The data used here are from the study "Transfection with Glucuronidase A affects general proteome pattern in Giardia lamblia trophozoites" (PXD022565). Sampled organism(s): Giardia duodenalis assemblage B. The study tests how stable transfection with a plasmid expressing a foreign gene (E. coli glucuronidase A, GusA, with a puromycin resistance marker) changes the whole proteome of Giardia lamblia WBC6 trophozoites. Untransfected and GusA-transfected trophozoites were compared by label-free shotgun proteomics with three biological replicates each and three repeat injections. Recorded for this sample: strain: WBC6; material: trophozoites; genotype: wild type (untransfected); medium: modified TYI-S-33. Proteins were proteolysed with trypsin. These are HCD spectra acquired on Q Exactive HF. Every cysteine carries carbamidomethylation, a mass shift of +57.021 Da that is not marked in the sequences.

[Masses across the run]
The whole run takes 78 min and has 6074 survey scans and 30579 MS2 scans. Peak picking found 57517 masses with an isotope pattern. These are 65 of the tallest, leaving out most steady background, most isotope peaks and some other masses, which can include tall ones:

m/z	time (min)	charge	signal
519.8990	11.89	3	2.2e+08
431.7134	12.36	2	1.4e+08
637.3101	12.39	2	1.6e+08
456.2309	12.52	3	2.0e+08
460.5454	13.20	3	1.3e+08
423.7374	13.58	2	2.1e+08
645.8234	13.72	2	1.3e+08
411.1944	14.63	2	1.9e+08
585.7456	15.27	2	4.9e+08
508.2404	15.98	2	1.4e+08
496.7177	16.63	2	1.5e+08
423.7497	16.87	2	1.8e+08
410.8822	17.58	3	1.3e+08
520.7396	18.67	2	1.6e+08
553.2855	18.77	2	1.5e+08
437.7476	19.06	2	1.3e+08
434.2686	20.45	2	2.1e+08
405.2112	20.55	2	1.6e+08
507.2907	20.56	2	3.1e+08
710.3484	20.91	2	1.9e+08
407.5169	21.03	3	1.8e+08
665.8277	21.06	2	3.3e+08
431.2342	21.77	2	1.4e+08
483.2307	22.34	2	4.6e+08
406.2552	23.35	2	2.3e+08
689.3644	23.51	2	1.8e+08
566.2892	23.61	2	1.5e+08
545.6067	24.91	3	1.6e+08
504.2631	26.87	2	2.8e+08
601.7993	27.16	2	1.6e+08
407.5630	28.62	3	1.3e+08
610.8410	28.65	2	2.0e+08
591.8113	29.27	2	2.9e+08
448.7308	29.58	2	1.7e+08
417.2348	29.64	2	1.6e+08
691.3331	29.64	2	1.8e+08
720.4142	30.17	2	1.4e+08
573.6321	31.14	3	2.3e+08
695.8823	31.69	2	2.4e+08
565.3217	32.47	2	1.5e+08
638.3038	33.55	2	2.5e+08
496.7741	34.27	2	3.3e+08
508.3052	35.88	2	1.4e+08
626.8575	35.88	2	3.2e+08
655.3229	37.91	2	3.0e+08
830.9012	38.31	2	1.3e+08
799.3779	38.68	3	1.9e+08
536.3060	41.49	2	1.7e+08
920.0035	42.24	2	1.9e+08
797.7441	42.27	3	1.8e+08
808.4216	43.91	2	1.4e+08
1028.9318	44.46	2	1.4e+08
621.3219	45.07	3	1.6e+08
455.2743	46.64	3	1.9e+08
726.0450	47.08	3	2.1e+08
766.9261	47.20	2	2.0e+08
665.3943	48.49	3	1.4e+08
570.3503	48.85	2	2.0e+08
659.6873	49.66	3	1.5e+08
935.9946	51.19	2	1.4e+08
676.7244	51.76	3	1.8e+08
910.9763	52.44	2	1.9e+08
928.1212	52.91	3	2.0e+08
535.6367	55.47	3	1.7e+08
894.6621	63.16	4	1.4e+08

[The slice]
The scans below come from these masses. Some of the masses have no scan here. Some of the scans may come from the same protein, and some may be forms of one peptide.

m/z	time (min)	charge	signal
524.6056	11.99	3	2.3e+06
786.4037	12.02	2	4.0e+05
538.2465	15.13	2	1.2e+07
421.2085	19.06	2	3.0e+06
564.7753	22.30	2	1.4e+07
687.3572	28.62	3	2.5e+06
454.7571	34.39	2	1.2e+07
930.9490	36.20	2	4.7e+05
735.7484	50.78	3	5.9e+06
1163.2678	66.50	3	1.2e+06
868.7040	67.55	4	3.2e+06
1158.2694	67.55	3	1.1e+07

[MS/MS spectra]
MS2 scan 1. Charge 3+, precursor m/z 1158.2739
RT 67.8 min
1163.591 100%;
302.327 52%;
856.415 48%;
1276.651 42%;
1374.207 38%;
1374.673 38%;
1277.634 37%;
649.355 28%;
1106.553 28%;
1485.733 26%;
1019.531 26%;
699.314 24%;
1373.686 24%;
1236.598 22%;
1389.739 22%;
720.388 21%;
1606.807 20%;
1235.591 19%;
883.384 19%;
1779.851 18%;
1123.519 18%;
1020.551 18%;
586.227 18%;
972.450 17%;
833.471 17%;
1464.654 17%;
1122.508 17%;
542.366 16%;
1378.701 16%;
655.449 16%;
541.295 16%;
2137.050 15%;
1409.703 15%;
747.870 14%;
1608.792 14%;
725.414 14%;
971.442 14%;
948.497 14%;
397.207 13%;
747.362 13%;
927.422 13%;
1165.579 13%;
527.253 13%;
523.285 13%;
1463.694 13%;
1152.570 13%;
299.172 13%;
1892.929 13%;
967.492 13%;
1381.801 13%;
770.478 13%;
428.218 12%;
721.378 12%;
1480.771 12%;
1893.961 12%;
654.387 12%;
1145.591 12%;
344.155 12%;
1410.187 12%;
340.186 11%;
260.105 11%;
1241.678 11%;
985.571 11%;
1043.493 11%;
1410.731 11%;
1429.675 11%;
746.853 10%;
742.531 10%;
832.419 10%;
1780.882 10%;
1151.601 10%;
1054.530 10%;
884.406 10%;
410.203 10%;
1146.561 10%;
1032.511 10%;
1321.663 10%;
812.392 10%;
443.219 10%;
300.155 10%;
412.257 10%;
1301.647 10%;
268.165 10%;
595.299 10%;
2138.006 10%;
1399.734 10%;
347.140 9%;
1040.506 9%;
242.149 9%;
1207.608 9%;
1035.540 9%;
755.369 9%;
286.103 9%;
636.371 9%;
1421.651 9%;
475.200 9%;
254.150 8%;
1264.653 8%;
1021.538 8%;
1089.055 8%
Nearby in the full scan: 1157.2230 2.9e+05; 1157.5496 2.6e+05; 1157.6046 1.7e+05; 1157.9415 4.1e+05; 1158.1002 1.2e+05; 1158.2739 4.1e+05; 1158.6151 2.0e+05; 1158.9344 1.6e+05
Fragment assignments:
ion	m/z
y6	649.355
y7 +A	720.388
y8 +L	833.471
y9 +D	948.497
y10 +A	1019.531
y11 +S	1106.553
y12 +G	1163.591
y13 +I	1276.651
y14 +L	1389.739
y18	1779.851
y19 +L	1892.929
y26++	1321.663
b2 +QM	260.105
b3 +S	347.140
b4 +Q	475.200
b11	1241.678
y12-H2O	1145.591
y12-NH3	1146.561
b5-NH3	586.227
b6-NH3	699.314
b7-NH3	812.392
b8-NH3	927.422
b9-NH3	1040.506
b18-NH3++	967.492
b19-H2O++	1032.511
b20-H2O++	1089.055
prec-H2O+++	1151.601
int. ADL	300.155
int. SQQ	344.155
Proposed sequence: QMSQQILDLLATHVLGDSMLIGSADLASSNLTK at M+2
Conf.: 95%

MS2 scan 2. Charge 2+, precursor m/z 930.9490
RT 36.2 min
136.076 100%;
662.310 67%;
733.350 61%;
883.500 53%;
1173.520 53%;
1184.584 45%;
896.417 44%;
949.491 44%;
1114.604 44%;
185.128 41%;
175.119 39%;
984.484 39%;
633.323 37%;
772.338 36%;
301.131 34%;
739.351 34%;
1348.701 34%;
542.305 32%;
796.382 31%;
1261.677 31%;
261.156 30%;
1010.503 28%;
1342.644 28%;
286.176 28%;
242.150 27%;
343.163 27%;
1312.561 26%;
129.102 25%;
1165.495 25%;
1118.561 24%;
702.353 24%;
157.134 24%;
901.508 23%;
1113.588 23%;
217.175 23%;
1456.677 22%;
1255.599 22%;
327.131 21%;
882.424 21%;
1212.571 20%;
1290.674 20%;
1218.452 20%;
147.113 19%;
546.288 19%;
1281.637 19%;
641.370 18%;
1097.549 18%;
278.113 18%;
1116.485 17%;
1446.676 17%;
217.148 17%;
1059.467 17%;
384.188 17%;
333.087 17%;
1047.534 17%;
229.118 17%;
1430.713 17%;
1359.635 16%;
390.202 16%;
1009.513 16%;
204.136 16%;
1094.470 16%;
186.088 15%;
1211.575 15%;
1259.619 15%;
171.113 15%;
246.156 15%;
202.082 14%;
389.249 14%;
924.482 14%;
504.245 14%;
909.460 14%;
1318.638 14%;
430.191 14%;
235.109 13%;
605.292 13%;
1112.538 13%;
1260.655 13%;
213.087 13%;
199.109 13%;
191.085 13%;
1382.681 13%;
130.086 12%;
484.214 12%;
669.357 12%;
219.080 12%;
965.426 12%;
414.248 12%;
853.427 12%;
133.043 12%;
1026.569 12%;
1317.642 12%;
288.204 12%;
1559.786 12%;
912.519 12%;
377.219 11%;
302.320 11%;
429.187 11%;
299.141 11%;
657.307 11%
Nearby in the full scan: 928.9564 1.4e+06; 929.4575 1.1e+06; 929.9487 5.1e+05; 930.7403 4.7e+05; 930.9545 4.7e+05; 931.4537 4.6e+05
Fragment assignments:
ion	m/z
y1 +K	147.113
y2 +G	204.136
y6	546.288
y7 +S	633.323
y8 +Y	796.382
y9 +L	909.460
y10 +T	1010.503
y11 +S	1097.549
y12 +S	1184.584
y13 +A	1255.599
y14 +S	1342.644
y15 +N	1456.677
b3 +AGL	242.150
y1-H2O	129.102
y1-NH3	130.086
b12-NH3	1211.575
int. SGG	202.082
int. GGLD	343.163
imm Y	136.076
b12-NH3 13C	1212.571
Proposed sequence: AGLYNSASSTLYSGGLDGK
Conf.: 99%

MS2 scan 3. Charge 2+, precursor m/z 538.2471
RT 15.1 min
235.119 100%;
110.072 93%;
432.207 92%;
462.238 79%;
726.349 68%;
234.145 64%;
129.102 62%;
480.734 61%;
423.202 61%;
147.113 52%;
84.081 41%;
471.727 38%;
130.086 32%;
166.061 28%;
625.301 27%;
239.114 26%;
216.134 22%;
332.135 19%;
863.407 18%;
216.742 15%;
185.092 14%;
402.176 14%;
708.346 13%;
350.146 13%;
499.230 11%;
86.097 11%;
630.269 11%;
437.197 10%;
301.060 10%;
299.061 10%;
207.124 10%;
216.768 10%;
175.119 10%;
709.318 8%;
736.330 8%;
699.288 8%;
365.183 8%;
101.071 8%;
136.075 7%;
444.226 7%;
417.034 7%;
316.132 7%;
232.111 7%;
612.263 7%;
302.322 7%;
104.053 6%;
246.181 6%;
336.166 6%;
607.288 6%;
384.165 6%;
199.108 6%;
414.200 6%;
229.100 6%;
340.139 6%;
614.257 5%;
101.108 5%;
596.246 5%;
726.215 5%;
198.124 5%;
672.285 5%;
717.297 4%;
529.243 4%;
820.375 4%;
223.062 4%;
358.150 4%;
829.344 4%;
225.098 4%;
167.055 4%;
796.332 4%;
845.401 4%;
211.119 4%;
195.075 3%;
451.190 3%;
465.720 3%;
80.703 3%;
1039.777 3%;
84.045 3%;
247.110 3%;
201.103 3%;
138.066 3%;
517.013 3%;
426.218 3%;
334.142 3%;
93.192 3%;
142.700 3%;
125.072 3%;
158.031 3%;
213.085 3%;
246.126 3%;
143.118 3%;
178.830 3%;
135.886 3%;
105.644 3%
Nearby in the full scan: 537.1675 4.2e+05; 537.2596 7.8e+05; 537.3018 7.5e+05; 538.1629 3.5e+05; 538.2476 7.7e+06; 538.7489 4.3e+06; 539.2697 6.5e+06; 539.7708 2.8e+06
Fragment assignments:
ion	m/z
y1 +K	147.113
y2 +S	234.145
y3 +M	365.183
y4 +P	462.238
y5 +Y	625.301
y6 +T	726.349
y7 +H	863.407
y7++	432.207
y8++ +P	480.734
b2 +DP	213.085
b3 +H	350.146
b4 +T	451.190
b5 +Y	614.257
y1-H2O	129.102
y1-NH3	130.086
y2-H2O	216.134
y4-H2O	444.226
y5-H2O	607.288
y6-NH3	709.318
y7-H2O	845.401
y7-H2O++	423.202
y8-H2O++	471.727
b2-H2O	195.075
b3-H2O	332.135
b5-H2O	596.246
a2	185.092
prec-H2O++	529.243
int. PH-CO	207.124
int. HT-CO	211.119
int. PM	229.100
int. PH	235.119
int. HT	239.114
int. PMS	316.132
int. PHT	336.166
int. HTY-H2O	384.165
int. HTY	402.176
int. PHTY	499.230
imm K-NH3	84.081
imm K	101.108
imm M	104.053
imm H	110.072
imm Y	136.075
Proposed sequence: DPHTYPMSK
Conf.: 99%

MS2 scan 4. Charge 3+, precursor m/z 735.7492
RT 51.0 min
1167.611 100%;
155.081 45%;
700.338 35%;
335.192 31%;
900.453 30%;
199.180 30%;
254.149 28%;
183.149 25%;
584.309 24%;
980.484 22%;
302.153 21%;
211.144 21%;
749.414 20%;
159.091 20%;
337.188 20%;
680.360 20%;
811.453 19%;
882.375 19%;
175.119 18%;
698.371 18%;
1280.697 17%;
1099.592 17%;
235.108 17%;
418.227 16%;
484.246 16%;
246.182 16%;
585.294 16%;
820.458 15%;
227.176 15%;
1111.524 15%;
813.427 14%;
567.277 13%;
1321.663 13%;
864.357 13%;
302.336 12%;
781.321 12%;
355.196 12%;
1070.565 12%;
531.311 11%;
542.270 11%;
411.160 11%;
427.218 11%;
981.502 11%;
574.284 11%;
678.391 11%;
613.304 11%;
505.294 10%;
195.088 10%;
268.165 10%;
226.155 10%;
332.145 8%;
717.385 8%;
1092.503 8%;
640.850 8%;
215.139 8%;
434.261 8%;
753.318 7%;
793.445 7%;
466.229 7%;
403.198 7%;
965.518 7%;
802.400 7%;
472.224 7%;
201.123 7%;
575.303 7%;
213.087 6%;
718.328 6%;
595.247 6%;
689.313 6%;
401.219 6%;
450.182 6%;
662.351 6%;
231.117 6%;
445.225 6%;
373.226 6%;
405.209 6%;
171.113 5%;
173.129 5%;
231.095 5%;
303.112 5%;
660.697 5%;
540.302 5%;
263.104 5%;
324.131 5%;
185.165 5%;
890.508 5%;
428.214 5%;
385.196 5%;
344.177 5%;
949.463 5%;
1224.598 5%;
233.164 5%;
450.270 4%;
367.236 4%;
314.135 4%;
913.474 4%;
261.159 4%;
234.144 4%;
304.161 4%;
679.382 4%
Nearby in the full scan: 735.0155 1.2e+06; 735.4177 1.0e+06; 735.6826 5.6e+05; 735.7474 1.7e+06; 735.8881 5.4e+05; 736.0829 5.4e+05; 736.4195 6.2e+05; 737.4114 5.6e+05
Fragment assignments:
ion	m/z
y1 +R	175.119
y2 +E	304.161
y3 +T	405.209
y4 +H	542.270
y5 +A	613.304
y6 +S	700.338
y7 +L	813.427
y8 +S	900.453
y10 +GL	1070.565
y11 +P	1167.611
y11++	584.309
y12 +L	1280.697
y12++	640.850
b2 +LL	227.176
b8	811.453
y11-H2O++	575.303
b8-H2O	793.445
a2	199.180
int. PGV	254.149
int. LPG	268.165
int. TET-H2O	314.135
int. TET	332.145
int. PGVT	355.196
int. LPGV	367.236
Proposed sequence: LLPGVTETILPGLSLSAHTER at M+1
Conf.: 99%

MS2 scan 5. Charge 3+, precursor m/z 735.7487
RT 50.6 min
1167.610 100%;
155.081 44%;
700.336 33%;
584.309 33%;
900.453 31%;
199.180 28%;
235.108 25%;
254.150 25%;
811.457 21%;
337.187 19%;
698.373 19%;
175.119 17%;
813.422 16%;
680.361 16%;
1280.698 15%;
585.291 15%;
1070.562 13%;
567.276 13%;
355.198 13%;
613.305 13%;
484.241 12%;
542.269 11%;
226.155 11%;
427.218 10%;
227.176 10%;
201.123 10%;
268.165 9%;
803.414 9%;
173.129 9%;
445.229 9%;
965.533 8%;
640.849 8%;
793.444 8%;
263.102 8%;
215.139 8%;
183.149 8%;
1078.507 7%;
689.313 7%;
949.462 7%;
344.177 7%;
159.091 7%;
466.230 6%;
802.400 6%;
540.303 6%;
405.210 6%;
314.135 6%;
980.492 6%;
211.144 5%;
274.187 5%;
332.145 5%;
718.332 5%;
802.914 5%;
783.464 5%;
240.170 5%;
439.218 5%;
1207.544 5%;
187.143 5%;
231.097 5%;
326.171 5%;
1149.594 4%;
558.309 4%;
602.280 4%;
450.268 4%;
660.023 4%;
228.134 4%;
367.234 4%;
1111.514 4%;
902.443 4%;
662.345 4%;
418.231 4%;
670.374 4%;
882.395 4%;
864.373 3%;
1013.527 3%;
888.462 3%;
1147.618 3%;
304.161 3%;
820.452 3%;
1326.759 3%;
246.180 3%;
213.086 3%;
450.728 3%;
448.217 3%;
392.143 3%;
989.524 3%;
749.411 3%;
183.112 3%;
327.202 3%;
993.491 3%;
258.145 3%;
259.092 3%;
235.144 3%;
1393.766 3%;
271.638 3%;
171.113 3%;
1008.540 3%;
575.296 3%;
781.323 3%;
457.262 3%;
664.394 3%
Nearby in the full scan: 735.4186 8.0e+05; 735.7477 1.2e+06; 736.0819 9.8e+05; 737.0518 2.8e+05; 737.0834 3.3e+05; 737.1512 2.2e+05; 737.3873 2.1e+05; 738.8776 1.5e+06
Fragment assignments:
ion	m/z
y1 +R	175.119
y2 +E	304.161
y3 +T	405.210
y4 +H	542.269
y4++	271.638
y5 +A	613.305
y6 +S	700.336
y7 +L	813.422
y8 +S	900.453
y8++	450.728
y9 +L	1013.527
y10 +G	1070.562
y11 +P	1167.610
y11++	584.309
y12 +L	1280.698
y12++	640.849
y13 +I	1393.766
y19++	989.524
y19+++	660.023
b2 +LL	227.176
b8	811.457
y11-H2O	1149.594
y11-H2O++	575.296
b8-H2O	793.444
a2	199.180
a8	783.464
int. PG	155.081
int. GL	171.113
int. VT-CO	173.129
int. VT-H2O	183.112
int. LP-CO	183.149
int. TI-CO	187.143
int. VT	201.123
int. LP	211.144
int. TE-H2O	213.086
int. TI	215.139
int. TE	231.097
int. PGV	254.150
int. GVT	258.145
int. LPG	268.165
int. TET-H2O	314.135
int. TET	332.145
int. PGVT	355.198
int. LPGV	367.234
int. TETI	445.229
int. PGVTE	484.241
int. PGVTET	585.291
Proposed sequence: LLPGVTETILPGLSLSAHTER at M+1
Conf.: 99%

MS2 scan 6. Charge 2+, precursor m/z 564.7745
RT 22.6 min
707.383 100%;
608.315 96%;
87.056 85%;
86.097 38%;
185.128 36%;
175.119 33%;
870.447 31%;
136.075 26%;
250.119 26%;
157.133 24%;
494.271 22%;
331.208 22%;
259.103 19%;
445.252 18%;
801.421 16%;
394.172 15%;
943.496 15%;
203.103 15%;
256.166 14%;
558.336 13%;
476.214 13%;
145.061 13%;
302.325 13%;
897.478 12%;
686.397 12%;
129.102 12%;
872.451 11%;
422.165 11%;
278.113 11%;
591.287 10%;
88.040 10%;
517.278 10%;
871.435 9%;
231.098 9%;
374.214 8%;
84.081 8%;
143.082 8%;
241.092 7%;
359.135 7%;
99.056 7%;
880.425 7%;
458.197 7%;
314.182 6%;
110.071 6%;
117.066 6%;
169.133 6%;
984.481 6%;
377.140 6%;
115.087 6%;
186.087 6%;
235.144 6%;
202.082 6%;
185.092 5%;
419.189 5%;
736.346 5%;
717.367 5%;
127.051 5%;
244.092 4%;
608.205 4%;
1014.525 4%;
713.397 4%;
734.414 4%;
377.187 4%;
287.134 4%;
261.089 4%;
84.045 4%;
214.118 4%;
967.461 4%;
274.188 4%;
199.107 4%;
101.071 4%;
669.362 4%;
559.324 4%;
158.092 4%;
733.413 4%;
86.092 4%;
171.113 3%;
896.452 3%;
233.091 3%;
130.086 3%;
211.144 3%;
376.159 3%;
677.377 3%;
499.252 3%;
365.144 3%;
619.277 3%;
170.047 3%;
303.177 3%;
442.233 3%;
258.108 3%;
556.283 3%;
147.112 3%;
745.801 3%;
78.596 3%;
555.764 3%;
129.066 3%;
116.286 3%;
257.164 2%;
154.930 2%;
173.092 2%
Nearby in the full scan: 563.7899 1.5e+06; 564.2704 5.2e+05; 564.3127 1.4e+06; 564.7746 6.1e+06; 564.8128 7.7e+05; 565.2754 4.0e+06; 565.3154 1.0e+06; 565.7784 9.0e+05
Fragment assignments:
ion	m/z
y1 +R	175.119
y2 +V	274.188
y3 +G	331.208
y4 +Y	494.271
y5 +N	608.315
y6 +V	707.383
y7 +Y	870.447
y8 +N	984.481
b2 +GS	145.061
b3 +N	259.103
b4 +Y	422.165
y1-NH3	158.092
y2-NH3	257.164
y3-NH3	314.182
y5-NH3	591.287
y8-NH3	967.461
b2-H2O	127.051
b3-H2O	241.092
a2	117.066
a4	394.172
prec-H2O++	555.764
int. SNY	365.144
imm N	87.056
imm Y	136.075
Proposed sequence: GSNYVNYGVR
Conf.: 99%

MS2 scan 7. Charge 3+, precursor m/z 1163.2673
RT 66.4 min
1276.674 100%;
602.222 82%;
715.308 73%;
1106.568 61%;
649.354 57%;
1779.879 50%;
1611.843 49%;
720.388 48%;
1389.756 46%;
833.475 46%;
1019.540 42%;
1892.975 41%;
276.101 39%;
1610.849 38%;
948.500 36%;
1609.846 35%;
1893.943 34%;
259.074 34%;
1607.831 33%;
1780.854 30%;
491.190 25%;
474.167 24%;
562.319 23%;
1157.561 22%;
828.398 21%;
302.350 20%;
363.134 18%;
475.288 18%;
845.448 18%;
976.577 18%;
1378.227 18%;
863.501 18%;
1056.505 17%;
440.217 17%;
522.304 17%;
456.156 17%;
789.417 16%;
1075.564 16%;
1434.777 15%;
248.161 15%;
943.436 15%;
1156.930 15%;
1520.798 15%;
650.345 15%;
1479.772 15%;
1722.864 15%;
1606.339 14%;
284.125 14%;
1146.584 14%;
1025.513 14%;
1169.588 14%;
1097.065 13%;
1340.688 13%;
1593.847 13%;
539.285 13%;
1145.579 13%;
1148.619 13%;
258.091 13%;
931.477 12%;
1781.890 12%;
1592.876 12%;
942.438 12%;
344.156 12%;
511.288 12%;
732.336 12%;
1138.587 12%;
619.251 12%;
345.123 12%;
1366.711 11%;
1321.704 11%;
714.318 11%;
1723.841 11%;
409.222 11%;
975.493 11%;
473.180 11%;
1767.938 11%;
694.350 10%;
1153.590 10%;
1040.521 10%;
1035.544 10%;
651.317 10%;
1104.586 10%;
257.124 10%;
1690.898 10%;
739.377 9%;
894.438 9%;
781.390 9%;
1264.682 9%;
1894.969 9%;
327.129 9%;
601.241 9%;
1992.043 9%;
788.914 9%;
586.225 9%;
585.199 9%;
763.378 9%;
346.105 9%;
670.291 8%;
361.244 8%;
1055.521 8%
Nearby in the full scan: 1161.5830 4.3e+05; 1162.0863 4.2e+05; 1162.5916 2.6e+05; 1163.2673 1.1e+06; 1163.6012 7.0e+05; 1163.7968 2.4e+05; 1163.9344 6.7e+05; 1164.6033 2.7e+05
Fragment assignments:
ion	m/z
y2 +TK	248.161
y3 +L	361.244
y4 +N	475.288
y5 +S	562.319
y6 +S	649.354
y7 +A	720.388
y8 +L	833.475
y9 +D	948.500
y10 +A	1019.540
y11 +S	1106.568
y13 +IG	1276.674
y14 +L	1389.756
y15 +M	1520.798
y16 +S	1607.831
y17 +D	1722.864
y18 +G	1779.879
y19 +L	1892.975
y20 +V	1992.043
y26++	1321.704
y27++ +L	1378.227
y28++ +I	1434.777
y31++ +SQQ	1606.339
b2 +QM(+15.99)	276.101
b3 +S	363.134
b4 +Q	491.190
b5 +Q	619.251
b6 +I	732.336
y9-NH3	931.477
y12-H2O	1145.579
b2-H2O	258.091
b2-NH3	259.074
b3-H2O	345.123
b3-NH3	346.105
b4-H2O	473.180
b4-NH3	474.167
b5-H2O	601.241
b5-NH3	602.222
b6-H2O	714.318
b6-NH3	715.308
b7-NH3	828.398
b8-H2O	942.438
b9-H2O	1055.521
b9-NH3	1056.505
b10-NH3	1169.588
b12-H2O	1340.688
b13-H2O++	739.377
b14-H2O++	788.914
b15-NH3	1690.898
b15-H2O++	845.448
b18-NH3++	975.493
b19-H2O++	1040.521
b20-H2O++	1097.065
b21-H2O++	1153.590
prec-H2O+++	1156.930
int. QQ	257.124
int. SQQ	344.156
int. ATHV	409.222
b14-H2O++ 13C	789.417
b8-H2O 13C	943.436
y12-H2O 13C	1146.584
Proposed sequence: QM(+15.99)SQQILDLLATHVLGDSMLIGSADLASSNLTK at M+1
Conf.: 99%

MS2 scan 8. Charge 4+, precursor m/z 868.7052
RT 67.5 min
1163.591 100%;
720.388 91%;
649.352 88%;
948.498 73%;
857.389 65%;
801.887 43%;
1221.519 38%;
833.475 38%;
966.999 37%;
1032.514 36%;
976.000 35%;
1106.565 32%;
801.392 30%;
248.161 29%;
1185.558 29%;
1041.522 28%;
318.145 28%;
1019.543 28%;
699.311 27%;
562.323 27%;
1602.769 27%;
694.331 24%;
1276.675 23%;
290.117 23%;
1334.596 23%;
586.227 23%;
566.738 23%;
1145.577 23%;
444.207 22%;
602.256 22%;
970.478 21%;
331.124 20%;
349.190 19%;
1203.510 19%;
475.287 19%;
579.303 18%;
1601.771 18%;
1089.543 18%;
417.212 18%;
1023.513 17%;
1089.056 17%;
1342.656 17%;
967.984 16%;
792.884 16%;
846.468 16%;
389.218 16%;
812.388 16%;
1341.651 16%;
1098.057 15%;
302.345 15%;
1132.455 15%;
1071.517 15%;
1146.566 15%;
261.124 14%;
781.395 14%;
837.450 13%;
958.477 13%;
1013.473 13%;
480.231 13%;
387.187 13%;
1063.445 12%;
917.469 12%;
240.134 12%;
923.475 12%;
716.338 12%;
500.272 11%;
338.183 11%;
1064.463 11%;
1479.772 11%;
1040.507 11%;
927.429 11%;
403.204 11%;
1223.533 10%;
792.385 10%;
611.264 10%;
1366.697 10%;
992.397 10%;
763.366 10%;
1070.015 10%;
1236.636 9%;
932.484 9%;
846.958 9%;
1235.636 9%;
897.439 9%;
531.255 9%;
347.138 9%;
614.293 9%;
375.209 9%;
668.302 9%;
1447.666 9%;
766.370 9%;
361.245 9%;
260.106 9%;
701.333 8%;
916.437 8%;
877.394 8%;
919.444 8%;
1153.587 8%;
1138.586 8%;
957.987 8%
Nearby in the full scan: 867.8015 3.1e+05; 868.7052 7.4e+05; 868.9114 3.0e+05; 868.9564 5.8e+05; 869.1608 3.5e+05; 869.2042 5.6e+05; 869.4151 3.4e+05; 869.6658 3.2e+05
Fragment assignments:
ion	m/z
y2 +TK	248.161
y3 +L	361.245
y4 +N	475.287
y5 +S	562.323
y6 +S	649.352
y7 +A	720.388
y8 +L	833.475
y9 +D	948.498
y10 +A	1019.543
y11 +S	1106.565
y12 +G	1163.591
y13 +I	1276.675
b2 +QM	260.106
b3 +S	347.138
b6 +QQI	716.338
b13	1479.772
b15++ +VL	846.468
b17++ +GD	932.484
b18++ +S	976.000
b19++ +M	1041.522
b20++ +L	1098.057
y11-NH3	1089.543
y12-H2O	1145.577
y12-NH3	1146.566
b5-NH3	586.227
b6-NH3	699.311
b8-NH3	927.429
b9-NH3	1040.507
b10-NH3	1153.587
b15-H2O++	837.450
b17-H2O++	923.475
b18-H2O++	966.999
b19-H2O++	1032.514
b20-H2O++	1089.056
int. GSAD	331.124
int. THV	338.183
int. SADL	387.187
Proposed sequence: QMSQQILDLLATHVLGDSMLIGSADLASSNLTK at M+1
Conf.: 99%

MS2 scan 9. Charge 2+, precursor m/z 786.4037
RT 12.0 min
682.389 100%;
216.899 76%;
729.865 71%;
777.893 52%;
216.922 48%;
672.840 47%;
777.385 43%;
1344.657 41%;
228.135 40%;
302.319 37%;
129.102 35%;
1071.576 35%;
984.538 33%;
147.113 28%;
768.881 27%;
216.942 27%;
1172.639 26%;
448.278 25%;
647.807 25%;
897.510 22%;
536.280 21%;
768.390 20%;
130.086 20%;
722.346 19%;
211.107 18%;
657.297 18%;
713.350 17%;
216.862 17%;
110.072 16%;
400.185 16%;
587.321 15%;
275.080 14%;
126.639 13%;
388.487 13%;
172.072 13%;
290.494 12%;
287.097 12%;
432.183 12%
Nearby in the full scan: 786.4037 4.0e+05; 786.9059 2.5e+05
Fragment assignments:
ion	m/z
y1 +K	147.113
y4 +STI	448.278
y6 +PH	682.389
y8 +SK	897.510
y9 +S	984.538
y10 +S	1071.576
y11 +T	1172.639
y13 +GD	1344.657
y13++	672.840
y14++ +N	729.865
b2 +IN	228.135
b4 +GD	400.185
b14++	713.350
y1-H2O	129.102
y1-NH3	130.086
b2-NH3	211.107
b13-H2O++	647.807
prec-H2O++	777.385
prec-NH3++	777.893
int. NG	172.072
int. NGD	287.097
int. PHSTI	536.280
imm H	110.072
Proposed sequence: INGDTSSSKPHSTIK
Conf.: 99%

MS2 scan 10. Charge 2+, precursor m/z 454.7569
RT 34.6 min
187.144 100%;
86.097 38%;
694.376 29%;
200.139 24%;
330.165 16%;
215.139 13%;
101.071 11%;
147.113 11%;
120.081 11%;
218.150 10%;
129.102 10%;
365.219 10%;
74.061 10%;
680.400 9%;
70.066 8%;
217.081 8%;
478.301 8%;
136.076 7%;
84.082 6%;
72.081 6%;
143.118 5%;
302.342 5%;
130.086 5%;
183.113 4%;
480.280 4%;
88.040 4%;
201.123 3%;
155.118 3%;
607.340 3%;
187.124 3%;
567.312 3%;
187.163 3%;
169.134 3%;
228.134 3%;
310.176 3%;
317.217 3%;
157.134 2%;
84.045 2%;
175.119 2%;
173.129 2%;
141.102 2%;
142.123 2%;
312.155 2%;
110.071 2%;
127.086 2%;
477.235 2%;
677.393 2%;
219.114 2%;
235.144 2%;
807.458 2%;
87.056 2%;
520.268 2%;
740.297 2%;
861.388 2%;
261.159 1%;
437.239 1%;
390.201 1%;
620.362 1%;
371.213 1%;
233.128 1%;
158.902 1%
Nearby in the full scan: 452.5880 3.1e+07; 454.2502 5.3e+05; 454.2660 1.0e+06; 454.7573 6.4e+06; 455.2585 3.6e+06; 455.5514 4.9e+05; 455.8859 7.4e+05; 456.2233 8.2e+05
Fragment assignments:
ion	m/z
y1 +K	147.113
y2 +A	218.150
y3 +F	365.219
y4 +L	478.301
y5 +E	607.340
y6 +S	694.376
y7 +L	807.458
b2 +TL	215.139
y1-H2O	129.102
y1-NH3	130.086
y2-H2O	200.139
y2-NH3	201.123
a1	74.061
a2	187.144
int. SE	217.081
int. FA	219.114
int. LF	261.159
int. LSE-H2O	312.155
int. LSE	330.165
int. ELF	390.201
int. SELF	477.235
imm E-H2O	84.045
imm K-NH3	84.082
imm L/I	86.097
imm F	120.081
Proposed sequence: TLSELFAK
Conf.: 99%

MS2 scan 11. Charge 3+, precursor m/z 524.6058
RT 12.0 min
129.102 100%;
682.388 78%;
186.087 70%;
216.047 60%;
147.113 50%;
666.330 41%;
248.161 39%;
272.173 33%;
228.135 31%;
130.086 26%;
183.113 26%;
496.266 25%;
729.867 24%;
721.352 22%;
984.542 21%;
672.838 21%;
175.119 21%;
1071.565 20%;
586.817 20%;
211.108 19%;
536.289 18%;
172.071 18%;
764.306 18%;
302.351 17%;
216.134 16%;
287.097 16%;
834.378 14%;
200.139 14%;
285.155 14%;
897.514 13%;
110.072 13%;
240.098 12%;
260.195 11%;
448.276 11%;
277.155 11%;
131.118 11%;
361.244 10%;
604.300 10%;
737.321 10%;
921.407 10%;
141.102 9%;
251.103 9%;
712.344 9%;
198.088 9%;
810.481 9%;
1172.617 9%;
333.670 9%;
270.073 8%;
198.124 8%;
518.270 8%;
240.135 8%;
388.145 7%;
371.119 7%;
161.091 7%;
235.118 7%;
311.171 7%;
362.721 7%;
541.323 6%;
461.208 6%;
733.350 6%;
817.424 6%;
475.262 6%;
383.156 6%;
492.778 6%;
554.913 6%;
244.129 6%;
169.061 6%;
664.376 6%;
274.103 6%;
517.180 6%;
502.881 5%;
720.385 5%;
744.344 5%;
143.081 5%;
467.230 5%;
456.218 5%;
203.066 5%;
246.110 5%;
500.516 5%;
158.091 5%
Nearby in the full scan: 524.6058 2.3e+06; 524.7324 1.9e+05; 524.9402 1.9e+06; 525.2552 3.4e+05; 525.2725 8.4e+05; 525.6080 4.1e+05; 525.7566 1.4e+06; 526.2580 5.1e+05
Same neutral mass as scan 9, in a different charge state and at about the same time. The peaks in common include that scan's y4, y6, y8, y9, y10, y11, y13++ and y14++.
Fragment assignments:
ion	m/z
y1 +K	147.113
y2 +I	260.195
y3 +T	361.244
y4 +S	448.276
y6 +PH	682.388
y7 +K	810.481
y8 +S	897.514
y9 +S	984.542
y9++	492.778
y10 +S	1071.565
y10++	536.289
y11 +T	1172.617
y11++	586.817
y13++ +GD	672.838
y14++ +N	729.867
b2 +IN	228.135
b3 +G	285.155
y1-H2O	129.102
y1-NH3	130.086
y6-H2O	664.376
y14-NH3++	721.352
b2-NH3	211.108
b4-NH3	383.156
a2	200.139
int. GDT	274.103
int. NGD	287.097
int. NGDT	388.145
imm H	110.072
Proposed sequence: INGDTSSSKPHSTIK
Conf.: 99%

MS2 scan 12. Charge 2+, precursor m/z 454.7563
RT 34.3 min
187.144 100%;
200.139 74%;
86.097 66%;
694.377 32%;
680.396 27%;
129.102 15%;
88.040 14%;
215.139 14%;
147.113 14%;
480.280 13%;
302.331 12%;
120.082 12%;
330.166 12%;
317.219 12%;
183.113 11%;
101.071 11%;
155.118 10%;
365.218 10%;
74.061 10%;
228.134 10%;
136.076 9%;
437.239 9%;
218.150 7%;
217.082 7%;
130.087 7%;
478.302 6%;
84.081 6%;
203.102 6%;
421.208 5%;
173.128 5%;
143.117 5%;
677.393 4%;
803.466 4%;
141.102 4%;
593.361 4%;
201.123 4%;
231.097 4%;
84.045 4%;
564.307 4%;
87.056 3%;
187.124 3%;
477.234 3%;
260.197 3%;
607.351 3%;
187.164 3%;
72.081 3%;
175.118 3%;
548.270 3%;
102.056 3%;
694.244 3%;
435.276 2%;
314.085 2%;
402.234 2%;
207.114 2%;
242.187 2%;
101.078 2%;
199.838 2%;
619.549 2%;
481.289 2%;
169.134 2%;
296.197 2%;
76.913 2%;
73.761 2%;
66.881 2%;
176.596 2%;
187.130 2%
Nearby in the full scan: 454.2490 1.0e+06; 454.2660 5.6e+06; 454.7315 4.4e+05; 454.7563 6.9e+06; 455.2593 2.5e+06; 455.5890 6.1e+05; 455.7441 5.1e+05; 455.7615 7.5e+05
The same precursor as scan 10 and at about the same time. Recurring here: scan 10's b2, y1, y2, y3, y4, y5 and y6.
Fragment assignments:
ion	m/z
y1 +K	147.113
y2 +A	218.150
y3 +F	365.218
y4 +L	478.302
y5 +E	607.351
y6 +S	694.377
b2 +TL	215.139
y1-H2O	129.102
y1-NH3	130.087
y2-H2O	200.139
y2-NH3	201.123
a1	74.061
a2	187.144
int. SE	217.082
int. LSE	330.166
int. SELF	477.234
imm E-H2O	84.045
imm K-NH3	84.081
imm L/I	86.097
imm E	102.056
imm F	120.082
Proposed sequence: TLSELFAK
Conf.: 99%

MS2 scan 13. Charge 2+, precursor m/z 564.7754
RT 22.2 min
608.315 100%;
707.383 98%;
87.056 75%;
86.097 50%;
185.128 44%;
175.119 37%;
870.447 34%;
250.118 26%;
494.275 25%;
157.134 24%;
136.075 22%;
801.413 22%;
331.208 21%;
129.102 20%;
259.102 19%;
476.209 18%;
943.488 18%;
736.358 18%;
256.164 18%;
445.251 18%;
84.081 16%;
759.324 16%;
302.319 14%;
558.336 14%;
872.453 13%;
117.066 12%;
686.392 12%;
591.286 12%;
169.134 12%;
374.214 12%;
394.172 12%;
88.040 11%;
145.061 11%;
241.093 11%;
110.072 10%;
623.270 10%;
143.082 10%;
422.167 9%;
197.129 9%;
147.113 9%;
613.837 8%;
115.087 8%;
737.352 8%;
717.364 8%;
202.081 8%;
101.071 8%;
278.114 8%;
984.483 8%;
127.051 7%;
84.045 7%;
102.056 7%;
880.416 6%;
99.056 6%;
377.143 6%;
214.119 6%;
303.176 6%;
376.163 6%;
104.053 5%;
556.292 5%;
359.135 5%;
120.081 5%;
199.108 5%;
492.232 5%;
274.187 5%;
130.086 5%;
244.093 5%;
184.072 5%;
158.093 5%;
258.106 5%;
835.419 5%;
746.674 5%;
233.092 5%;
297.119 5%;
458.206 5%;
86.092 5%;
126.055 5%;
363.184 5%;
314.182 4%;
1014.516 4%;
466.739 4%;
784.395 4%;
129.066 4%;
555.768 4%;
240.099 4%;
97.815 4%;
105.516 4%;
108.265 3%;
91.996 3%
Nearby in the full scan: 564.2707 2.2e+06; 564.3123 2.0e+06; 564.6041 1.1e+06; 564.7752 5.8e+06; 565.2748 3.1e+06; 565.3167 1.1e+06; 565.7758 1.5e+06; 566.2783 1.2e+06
Same precursor as scan 6 and at about the same time. The peaks in common include that scan's y1, y2, y3, y4, y5, y6, y7 and y8.
Fragment assignments:
ion	m/z
y1 +R	175.119
y2 +V	274.187
y3 +G	331.208
y4 +Y	494.275
y5 +N	608.315
y6 +V	707.383
y7 +Y	870.447
y8 +N	984.483
b2 +GS	145.061
b3 +N	259.102
b4 +Y	422.167
y1-NH3	158.093
y3-NH3	314.182
y5-NH3	591.286
b2-H2O	127.051
b3-H2O	241.093
a2	117.066
a4	394.172
prec-H2O++	555.768
imm N	87.056
imm Y	136.075
Proposed sequence: GSNYVNYGVR
Conf.: 99%

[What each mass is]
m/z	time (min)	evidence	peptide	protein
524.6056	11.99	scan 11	INGDTSSSKPHSTIK	-
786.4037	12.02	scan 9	INGDTSSSKPHSTIK	-
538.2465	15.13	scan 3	DPHTYPMSK	Transketolase (A0A132NRR6)
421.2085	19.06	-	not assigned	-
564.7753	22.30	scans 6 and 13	GSNYVNYGVR	Transketolase (A0A132NRR6)
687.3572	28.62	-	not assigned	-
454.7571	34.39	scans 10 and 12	TLSELFAK	Transketolase (A0A132NRR6)
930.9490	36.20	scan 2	AGLYNSASSTLYSGGLDGK	-
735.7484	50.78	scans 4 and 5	LLPGVTETILPGLSLSAHTER at M+1	-
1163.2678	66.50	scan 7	QM(+15.99)SQQILDLLATHVLGDSMLIGSADLASSNLTK at M+1	Transketolase (A0A132NRR6)
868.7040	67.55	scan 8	QMSQQILDLLATHVLGDSMLIGSADLASSNLTK at M+1	Transketolase (A0A132NRR6)
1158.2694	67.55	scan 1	QMSQQILDLLATHVLGDSMLIGSADLASSNLTK at M+2	Transketolase (A0A132NRR6)

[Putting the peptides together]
- Scans 1, 3, 6, 7, 8, 10, 12 and 13: 4 peptides of Transketolase (QR46_3322, A0A132NRR6). These scans cover residues 334-341, 362-394, 408-417 and 533-541 of its 719 residues.